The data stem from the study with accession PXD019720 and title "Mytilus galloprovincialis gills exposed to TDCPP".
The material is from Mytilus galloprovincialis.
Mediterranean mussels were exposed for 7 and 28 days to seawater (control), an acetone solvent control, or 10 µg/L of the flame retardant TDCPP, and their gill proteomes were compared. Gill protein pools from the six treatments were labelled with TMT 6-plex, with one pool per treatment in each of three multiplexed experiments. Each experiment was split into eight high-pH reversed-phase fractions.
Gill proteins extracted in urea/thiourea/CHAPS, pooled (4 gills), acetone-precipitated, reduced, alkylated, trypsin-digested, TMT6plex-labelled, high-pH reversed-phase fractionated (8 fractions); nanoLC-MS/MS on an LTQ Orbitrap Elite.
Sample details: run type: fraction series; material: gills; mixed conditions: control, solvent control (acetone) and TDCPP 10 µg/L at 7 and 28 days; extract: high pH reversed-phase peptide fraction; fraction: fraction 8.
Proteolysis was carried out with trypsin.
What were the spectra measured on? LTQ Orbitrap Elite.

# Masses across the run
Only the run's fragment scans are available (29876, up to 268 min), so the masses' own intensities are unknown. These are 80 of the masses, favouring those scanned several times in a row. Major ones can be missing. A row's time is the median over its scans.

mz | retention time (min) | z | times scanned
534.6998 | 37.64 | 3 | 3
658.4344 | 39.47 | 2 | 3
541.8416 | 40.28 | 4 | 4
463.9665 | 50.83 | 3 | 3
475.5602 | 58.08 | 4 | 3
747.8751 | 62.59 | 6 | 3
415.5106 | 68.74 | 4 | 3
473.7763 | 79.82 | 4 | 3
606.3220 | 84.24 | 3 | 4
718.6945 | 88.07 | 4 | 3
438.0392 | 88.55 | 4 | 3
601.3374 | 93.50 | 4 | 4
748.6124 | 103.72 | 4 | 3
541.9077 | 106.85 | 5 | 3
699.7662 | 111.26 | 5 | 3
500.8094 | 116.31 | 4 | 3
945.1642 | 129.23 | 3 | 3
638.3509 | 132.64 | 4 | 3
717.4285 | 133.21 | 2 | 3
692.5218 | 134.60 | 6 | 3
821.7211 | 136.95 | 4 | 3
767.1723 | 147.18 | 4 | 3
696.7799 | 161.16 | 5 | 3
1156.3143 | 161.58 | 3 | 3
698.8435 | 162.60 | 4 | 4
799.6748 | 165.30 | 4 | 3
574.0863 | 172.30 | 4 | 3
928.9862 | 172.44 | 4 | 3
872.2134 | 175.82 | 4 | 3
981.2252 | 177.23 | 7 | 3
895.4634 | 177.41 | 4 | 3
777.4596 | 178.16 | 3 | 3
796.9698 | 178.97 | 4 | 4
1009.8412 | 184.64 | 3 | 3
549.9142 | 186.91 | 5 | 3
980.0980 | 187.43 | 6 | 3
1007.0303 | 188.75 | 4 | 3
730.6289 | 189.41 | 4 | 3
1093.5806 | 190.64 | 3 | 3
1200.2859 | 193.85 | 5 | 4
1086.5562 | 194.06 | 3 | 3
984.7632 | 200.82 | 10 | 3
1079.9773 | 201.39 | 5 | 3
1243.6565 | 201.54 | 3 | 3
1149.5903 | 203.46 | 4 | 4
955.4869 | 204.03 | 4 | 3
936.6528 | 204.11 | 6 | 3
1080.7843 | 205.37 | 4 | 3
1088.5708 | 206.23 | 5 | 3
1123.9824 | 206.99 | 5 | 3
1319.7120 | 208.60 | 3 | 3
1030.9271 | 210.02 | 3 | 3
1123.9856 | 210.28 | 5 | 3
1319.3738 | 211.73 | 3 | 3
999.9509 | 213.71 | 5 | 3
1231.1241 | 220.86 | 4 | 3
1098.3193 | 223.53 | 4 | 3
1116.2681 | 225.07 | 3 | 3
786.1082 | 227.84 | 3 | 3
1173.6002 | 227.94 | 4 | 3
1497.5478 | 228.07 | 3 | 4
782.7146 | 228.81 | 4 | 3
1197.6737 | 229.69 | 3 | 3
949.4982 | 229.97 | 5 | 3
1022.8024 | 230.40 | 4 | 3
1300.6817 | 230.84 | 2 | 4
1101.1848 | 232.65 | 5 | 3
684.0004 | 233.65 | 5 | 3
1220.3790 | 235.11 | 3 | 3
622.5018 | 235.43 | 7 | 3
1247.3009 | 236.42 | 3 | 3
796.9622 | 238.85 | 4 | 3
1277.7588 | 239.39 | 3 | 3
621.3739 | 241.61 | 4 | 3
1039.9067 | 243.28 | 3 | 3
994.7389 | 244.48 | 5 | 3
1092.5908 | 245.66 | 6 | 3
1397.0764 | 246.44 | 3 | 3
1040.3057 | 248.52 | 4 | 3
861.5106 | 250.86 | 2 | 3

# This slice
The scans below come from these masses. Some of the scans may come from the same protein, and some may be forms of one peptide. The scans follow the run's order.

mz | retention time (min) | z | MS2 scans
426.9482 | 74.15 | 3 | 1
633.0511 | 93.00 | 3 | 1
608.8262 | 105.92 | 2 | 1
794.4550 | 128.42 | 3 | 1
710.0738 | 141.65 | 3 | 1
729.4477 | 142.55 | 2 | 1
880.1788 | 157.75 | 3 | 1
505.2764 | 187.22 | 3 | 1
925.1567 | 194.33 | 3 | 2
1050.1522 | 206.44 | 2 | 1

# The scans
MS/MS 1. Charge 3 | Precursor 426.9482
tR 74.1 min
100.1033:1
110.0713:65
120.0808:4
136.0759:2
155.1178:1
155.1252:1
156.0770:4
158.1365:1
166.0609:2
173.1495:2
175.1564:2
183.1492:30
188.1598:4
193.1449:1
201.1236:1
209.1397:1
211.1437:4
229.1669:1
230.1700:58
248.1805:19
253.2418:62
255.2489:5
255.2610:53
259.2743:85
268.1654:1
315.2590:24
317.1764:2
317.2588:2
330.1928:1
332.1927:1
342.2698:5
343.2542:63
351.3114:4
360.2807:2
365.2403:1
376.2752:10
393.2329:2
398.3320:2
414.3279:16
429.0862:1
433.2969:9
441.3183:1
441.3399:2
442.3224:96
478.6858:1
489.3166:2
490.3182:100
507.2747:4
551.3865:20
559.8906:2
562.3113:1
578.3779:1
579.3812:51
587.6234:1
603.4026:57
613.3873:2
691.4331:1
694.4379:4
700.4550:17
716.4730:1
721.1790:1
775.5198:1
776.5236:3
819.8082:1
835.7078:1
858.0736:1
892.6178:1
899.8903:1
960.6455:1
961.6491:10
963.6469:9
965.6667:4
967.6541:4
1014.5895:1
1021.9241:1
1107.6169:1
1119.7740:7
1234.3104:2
Putative IDs:
- [+229.1629]-IVHPLGGK[+229.1629] | 0.99
Protein: Alpha-D-galactose-binding lectin (B3EWR1)
Peak identities: y3 490.32, b2 442.32, immonium H 110.07, b1 343.25, intact tag 230.17, y4 603.40, b3 579.38, int(PL-CO) 183.15, a1 315.26, a3 551.39, y5 700.46, a2 414.33, y1 376.28, y2 433.30, int(PL) 211.14, int(PLG) 268.17

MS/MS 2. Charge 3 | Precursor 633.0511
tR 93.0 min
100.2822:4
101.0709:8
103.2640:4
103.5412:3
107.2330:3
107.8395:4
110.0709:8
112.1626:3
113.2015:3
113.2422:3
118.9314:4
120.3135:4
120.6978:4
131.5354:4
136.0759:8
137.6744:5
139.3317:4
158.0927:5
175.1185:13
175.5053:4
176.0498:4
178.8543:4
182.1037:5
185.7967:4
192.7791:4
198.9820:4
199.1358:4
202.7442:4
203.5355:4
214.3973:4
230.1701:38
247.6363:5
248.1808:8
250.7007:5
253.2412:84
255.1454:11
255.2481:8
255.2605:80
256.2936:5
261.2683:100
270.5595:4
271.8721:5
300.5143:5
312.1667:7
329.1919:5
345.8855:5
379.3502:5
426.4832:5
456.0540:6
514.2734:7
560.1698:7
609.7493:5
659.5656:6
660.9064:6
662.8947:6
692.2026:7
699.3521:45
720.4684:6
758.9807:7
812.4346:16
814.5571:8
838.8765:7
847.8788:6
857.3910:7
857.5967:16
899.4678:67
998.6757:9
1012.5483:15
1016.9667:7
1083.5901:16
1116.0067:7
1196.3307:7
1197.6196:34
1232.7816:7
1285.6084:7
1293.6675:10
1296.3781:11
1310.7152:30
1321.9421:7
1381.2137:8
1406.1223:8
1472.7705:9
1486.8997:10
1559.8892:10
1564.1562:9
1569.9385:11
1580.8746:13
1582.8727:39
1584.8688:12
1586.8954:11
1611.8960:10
Putative IDs:
- [+229.1629]-K[+229.1629]LNAISLGQGQGPR | 0.99
Protein: Dynein heavy chain, axonemal (MGAL_10B022464, A0A8B6CV28)
Peak identities: y9 899.47, y7 699.35, intact tag 230.17, y12 1197.62, y13 1310.72, y8 812.43, y11 1083.59, y10 1012.55, y1 175.12, y2-NH3 255.15, b5 998.68, b3 814.56, immonium Q 101.07, y5 514.27, y3-NH3 312.17, y1-NH3 158.09, y3 329.19

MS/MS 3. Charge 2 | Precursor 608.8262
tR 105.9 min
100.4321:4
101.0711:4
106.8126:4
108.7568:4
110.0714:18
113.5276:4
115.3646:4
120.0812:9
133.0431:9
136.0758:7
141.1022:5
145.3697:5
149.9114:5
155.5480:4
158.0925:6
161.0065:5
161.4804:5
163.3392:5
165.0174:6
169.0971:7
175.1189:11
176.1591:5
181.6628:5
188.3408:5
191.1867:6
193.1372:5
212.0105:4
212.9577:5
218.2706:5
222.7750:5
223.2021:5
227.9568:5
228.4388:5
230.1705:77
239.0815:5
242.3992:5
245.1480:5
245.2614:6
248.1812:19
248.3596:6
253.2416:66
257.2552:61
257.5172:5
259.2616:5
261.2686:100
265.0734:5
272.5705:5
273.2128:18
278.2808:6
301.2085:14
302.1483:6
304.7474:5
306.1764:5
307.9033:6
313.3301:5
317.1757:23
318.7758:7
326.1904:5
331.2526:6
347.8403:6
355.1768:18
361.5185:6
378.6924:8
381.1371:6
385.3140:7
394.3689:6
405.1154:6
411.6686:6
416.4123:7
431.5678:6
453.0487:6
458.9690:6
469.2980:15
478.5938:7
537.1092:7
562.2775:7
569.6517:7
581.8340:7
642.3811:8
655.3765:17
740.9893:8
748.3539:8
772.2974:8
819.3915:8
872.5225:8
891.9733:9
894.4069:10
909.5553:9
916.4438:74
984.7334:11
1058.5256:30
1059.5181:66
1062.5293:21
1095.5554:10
Putative IDs:
- [+229.1629]-APAWLGC[+57.0215]GR | 0.98
Protein: Matrix metalloproteinase-14 (Membrane-inserted) (MGAL_10B067316, A0A8B6FQS1)
Peak identities: intact tag 230.17, y8 916.44, a1 273.21, b4 655.38, b3 469.30, b1 301.21, y1 175.12, immonium C(cam) 133.04, y7 819.39, y6 748.35, y5 562.28, y1-NH3 158.09

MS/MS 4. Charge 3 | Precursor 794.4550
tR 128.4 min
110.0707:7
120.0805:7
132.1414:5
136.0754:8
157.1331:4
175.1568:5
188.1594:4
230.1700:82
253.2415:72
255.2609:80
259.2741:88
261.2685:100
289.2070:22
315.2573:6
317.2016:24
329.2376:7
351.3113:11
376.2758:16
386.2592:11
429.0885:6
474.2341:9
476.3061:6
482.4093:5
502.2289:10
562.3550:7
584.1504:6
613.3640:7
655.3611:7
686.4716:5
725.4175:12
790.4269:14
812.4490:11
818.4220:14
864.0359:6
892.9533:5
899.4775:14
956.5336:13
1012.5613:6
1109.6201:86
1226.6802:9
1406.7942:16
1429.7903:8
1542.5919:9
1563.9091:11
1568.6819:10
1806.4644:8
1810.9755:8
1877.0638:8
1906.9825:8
Putative IDs:
- [+229.1629]-SPPSGYPK[+229.1629]PISSYWK[+229.1629] | 0.99
Protein: Matrix metalloproteinase-14 (Membrane-inserted) (MGAL_10B067316, A0A8B6FQS1)
Peak identities: y7 1109.62, intact tag 230.17, b1 317.20, a1 289.21, y1 376.28, a6 790.43, b6 818.42, y5 899.48, y3 725.42, a2 386.26, y4 812.45, int(PPSGY) 502.23, immonium Y 136.08, y2 562.36, b5 655.36, y6 1012.56

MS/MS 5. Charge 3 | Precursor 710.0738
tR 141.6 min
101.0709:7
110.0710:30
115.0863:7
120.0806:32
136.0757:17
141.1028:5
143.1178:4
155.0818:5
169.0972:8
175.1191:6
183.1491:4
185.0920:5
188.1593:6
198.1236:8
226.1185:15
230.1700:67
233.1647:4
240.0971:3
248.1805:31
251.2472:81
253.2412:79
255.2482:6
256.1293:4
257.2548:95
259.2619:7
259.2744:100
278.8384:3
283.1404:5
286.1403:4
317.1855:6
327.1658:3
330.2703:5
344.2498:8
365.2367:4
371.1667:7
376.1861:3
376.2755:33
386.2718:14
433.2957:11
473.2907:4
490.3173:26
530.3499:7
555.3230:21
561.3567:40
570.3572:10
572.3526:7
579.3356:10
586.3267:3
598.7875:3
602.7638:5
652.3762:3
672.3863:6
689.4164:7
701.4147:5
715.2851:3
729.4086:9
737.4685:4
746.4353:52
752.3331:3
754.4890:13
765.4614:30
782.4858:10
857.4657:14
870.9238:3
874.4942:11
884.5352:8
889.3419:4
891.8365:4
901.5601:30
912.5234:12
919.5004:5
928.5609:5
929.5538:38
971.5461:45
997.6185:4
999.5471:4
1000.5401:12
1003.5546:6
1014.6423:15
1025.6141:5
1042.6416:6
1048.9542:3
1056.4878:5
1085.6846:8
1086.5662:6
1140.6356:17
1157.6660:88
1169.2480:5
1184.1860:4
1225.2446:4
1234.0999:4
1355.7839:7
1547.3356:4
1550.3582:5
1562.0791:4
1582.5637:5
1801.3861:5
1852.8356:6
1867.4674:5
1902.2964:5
Putative IDs:
- [+229.1629]-RWPLFIDPQGQANK[+229.1629] | 0.99
Protein: Dynein heavy chain, axonemal (MGAL_10B022464, A0A8B6CV28)
Peak identities: b7 1157.67, intact tag 230.17, y5 746.44, y7 971.55, y3 561.36, b5 929.55, y1 376.28, immonium F 120.08, b4-NH3 765.46, a5 901.56, y2 490.32, b2-NH3 555.32, b7-NH3 1140.64, a6 1014.64, b1 386.27, y6-NH3 857.47, a4 754.49, b5-NH3 912.52, y6 874.49, b4 782.49, b7++ 579.34, y5-NH3 729.41, y4 689.42, int(GQAN) 371.17, immonium Q 101.07, b2 572.35, b6 1042.64, y4-NH3 672.39, y8 1086.57, int(PQG) 283.14, b6-NH3 1025.61, y2-NH3 473.29, int(PLFID) 586.33, b3-NH3 652.38, int(FID) 376.19

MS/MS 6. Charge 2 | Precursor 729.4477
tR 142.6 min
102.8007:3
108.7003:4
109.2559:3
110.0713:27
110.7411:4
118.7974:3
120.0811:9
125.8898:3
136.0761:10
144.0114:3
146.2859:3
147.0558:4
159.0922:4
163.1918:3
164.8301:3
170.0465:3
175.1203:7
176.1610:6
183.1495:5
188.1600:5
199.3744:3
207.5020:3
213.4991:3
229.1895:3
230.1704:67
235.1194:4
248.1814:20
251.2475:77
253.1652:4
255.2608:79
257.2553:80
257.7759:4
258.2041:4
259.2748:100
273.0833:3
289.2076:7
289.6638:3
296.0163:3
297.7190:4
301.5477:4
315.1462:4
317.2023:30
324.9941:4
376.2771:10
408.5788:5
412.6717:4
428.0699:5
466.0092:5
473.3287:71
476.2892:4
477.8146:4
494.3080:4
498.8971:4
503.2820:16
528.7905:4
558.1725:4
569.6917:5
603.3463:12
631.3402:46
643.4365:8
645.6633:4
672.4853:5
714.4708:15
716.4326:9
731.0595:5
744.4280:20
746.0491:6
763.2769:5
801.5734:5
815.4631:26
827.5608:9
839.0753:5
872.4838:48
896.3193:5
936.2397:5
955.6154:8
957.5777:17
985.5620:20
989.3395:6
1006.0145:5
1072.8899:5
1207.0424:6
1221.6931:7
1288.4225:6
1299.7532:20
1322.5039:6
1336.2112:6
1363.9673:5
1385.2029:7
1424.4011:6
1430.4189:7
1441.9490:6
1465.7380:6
Putative IDs:
- [+229.1629]-SWQIAGLPK[+229.1629] | 0.99
Protein: Dynein heavy chain, axonemal (MGAL_10B022464, A0A8B6CV28)
Peak identities: y2 473.33, intact tag 230.17, b6 872.48, b3 631.34, b1 317.20, b5 815.46, b7 985.56, b4 744.43, a7 957.58, b2 503.28, y5 714.47, a3 603.35, y1 376.28, a4 716.43, y6 827.56, y4 643.44, y7 955.62, a1 289.21, immonium W 159.09

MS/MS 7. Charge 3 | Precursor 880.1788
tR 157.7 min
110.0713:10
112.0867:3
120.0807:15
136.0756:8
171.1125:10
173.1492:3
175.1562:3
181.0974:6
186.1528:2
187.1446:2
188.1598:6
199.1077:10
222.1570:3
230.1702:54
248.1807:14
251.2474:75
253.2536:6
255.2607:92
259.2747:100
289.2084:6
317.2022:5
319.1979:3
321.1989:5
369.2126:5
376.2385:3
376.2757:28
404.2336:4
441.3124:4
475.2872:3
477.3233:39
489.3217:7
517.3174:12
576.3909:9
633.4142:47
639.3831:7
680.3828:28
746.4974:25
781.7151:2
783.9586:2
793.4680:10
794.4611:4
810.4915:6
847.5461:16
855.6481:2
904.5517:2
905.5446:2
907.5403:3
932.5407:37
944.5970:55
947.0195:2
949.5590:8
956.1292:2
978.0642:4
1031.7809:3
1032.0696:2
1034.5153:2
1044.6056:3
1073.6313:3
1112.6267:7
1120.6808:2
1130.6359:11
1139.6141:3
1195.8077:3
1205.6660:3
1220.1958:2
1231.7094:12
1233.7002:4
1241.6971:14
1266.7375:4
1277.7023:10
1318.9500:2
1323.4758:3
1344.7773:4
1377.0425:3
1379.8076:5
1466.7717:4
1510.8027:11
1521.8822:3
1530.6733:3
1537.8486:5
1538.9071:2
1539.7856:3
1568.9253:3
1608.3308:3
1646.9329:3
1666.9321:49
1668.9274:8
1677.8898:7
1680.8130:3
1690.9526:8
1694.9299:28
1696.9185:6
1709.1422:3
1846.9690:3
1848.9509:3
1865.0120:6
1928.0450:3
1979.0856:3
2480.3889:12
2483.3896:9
Putative IDs:
- [+229.1629]-SSLYLRPTFIGTEPTLGVTK[+229.1629] | 0.99
Protein: Branched-chain-amino-acid aminotransferase (MGAL_10B058119, A0A8B6BGF5)
Peak identities: y7 944.60, intact tag 230.17, a13 1666.93, y4 633.41, y2 477.32, b6-NH3 932.54, y1 376.28, b4 680.38, b13 1694.93, y5 746.50, y6 847.55, immonium F 120.08, b3 517.32, y10 1231.71, b8-NH3 1130.64, b9-NH3 1277.70, b5 793.47, y3 576.39, immonium Y 136.08, b6 949.56, a3 489.32, b13-NH3 1677.89, a1 289.21, int(PTLG) 369.21, b1 317.20, b2 404.23, a2 376.24, b6++ 475.29, immonium R-NH3 112.09, y8 1073.63, b15++ 947.02, b17++ 1032.07

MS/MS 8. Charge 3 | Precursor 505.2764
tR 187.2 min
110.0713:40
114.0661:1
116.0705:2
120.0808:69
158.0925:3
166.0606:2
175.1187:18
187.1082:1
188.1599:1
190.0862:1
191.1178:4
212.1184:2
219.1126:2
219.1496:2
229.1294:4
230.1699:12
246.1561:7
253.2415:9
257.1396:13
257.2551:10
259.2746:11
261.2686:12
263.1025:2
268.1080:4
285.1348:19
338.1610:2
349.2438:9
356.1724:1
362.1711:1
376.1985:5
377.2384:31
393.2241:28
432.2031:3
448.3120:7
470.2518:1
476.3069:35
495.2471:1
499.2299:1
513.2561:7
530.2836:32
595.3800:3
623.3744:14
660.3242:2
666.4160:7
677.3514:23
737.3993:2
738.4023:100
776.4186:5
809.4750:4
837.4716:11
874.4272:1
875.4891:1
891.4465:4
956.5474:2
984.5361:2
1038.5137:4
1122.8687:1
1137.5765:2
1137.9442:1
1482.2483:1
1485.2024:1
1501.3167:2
Putative IDs:
- [+229.1629]-FVFDVFHFAR | 0.99
Protein: UDP-N-acetylglucosamine diphosphorylase (MGAL_10B049153, A0A8B6DNN5)
Peak identities: b4 738.40, immonium F 120.08, immonium H 110.07, b2 476.31, y4 530.28, b1 377.24, y3 393.22, y5 677.35, int(FH) 285.13, y1 175.12, b3 623.37, int(FH-CO) 257.14, intact tag 230.17, b5 837.47, a1 349.24, y4-NH3 513.26, y2 246.16, a2 448.31, y3-NH3 376.20, y6 776.42, int(FA-CO) 191.12, y7 891.45, y8 1038.51, y2-NH3 229.13, a5 809.48, int(FHF) 432.20, a3 595.38, y1-NH3 158.09, y5-NH3 660.32, b6 984.54, y9 1137.58, int(FA) 219.11, int(FD) 263.10, a6 956.55, int(DVFH) 499.23, y7-NH3 874.43, int(HFA) 356.17, int(VFD) 362.17

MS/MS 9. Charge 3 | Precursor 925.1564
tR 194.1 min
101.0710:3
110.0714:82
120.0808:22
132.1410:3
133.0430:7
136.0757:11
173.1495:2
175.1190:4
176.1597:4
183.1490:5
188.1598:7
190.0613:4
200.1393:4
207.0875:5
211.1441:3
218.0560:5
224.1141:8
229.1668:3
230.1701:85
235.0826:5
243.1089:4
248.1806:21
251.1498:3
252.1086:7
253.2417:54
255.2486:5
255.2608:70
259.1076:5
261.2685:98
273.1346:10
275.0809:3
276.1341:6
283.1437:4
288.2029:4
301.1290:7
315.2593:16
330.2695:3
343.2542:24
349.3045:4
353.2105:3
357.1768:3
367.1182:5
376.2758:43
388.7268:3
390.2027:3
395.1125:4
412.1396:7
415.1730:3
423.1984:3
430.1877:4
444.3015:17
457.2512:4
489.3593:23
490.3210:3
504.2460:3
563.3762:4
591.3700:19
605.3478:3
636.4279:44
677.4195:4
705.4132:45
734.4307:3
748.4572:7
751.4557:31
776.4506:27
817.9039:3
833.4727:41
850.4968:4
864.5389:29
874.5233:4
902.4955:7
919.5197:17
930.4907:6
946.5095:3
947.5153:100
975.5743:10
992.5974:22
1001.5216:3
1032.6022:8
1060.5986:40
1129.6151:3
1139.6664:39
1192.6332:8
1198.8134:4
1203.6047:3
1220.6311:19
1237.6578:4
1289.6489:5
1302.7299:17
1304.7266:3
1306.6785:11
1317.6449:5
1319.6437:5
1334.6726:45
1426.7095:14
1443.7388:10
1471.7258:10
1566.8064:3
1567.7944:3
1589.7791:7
Putative IDs:
- [+229.1629]-LTFNAGNIC[+57.0215]NHYFQLDFLK[+229.1629] | 0.99
Protein: UDP-N-acetylglucosamine diphosphorylase (MGAL_10B049153, A0A8B6DNN5)
Peak identities: b7 947.52, intact tag 230.17, immonium H 110.07, b10 1334.67, b4 705.41, y3 636.43, y1 376.28, b6 833.47, b8 1060.60, y7 1139.67, y4 751.46, y5 864.54, b5 776.45, b1 343.25, y2 489.36, y6 992.60, immonium F 120.08, b9 1220.63, b3 591.37, a7 919.52, b2 444.30, y8 1302.73, a1 315.26, immonium Y 136.08, a10 1306.68, int(HY-CO) 273.13, a11 1443.74, b11 1471.73, y6-NH3 975.57, a9 1192.63, a8 1032.60, int(NH-CO) 224.11, int(NH) 252.11, immonium C(cam) 133.04, int(HY) 301.13, a5 748.46, int(C[+57.0215]NH) 412.14, b7-NH3 930.49, int(FQ) 276.13, b10-NH3 1317.64, a4 677.42, a3 563.38, int(NAG) 243.11, int(C[+57.0215]N) 275.08, immonium Q 101.07, int(FQLD) 504.25, int(QLD) 357.18, y4-NH3 734.43, int(NHY) 415.17, b9-NH3 1203.60, b12++ 817.90

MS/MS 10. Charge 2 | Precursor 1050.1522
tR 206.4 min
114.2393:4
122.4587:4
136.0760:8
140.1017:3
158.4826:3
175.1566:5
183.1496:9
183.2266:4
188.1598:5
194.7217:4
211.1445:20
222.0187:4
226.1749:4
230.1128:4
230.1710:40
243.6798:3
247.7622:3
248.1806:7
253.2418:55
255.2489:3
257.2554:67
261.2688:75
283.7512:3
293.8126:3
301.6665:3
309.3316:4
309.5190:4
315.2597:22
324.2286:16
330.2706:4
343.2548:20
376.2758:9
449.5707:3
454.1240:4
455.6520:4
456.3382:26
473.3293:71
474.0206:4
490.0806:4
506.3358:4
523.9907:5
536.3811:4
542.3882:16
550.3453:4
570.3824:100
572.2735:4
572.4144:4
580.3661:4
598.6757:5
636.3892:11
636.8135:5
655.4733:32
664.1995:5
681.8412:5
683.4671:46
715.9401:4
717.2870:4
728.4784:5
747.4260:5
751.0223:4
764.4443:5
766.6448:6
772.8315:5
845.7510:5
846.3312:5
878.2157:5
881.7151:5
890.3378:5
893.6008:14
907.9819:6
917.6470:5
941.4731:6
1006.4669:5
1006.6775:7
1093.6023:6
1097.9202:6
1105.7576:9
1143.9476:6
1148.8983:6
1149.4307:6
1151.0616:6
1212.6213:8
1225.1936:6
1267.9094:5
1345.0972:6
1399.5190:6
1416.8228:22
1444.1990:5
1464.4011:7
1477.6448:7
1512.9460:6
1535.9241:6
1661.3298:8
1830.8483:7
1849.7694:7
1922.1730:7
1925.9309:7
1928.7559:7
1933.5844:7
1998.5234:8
Putative IDs:
- [+229.1629]-LLNIPLIVTEQYPK[+229.1629] | 0.99
Protein: DNA helicase MCM9 (MGAL_10B007533, A0A8B6C0A4)
Peak identities: b3 570.38, y2 473.33, b4 683.47, intact tag 230.17, a4 655.47, b2 456.34, a1 315.26, y10 1416.82, b1 343.25, int(IPL) 324.23, a3 542.39, b6 893.60, y3 636.39, b8 1105.76, y1 376.28, immonium Y 136.08, b7 1006.68, y7 1093.60, y4-NH3 747.43, y4 764.44

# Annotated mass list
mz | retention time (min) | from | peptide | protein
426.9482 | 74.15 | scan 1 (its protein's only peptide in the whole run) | [+229.1629]-IVHPLGGK[+229.1629] | Alpha-D-galactose-binding lectin (B3EWR1) (rests on one peptide)
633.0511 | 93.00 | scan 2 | [+229.1629]-K[+229.1629]LNAISLGQGQGPR | Dynein heavy chain, axonemal (A0A8B6CV28)
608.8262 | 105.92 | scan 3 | [+229.1629]-APAWLGC[+57.0215]GR | Matrix metalloproteinase-14 (Membrane-inserted) (A0A8B6FQS1)
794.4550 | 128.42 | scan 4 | [+229.1629]-SPPSGYPK[+229.1629]PISSYWK[+229.1629] | Matrix metalloproteinase-14 (Membrane-inserted) (A0A8B6FQS1)
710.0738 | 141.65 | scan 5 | [+229.1629]-RWPLFIDPQGQANK[+229.1629] | Dynein heavy chain, axonemal (A0A8B6CV28)
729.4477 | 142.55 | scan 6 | [+229.1629]-SWQIAGLPK[+229.1629] | Dynein heavy chain, axonemal (A0A8B6CV28)
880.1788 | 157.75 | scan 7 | [+229.1629]-SSLYLRPTFIGTEPTLGVTK[+229.1629] | Branched-chain-amino-acid aminotransferase (A0A8B6BGF5)
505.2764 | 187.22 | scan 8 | [+229.1629]-FVFDVFHFAR | UDP-N-acetylglucosamine diphosphorylase (A0A8B6DNN5)
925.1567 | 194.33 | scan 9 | [+229.1629]-LTFNAGNIC[+57.0215]NHYFQLDFLK[+229.1629] | UDP-N-acetylglucosamine diphosphorylase (A0A8B6DNN5)
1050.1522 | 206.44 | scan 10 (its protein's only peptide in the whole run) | [+229.1629]-LLNIPLIVTEQYPK[+229.1629] | DNA helicase MCM9 (A0A8B6C0A4) (rests on one peptide)

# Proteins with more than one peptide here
- Scans 2, 5 and 6: 3 peptides of Dynein heavy chain, axonemal (MGAL_10B022464, A0A8B6CV28). These scans cover residues 350-358, 374-387 and 845-858 of its 1343 residues.
- Scans 3 and 4: 2 peptides of Matrix metalloproteinase-14 (Membrane-inserted) (MGAL_10B067316, A0A8B6FQS1). These scans cover residues 375-389 and 431-439 of its 443 residues.
- Scans 8 and 9: 2 peptides of UDP-N-acetylglucosamine diphosphorylase (MGAL_10B049153, A0A8B6DNN5). These scans cover residues 330-348 and 391-400 of its 519 residues.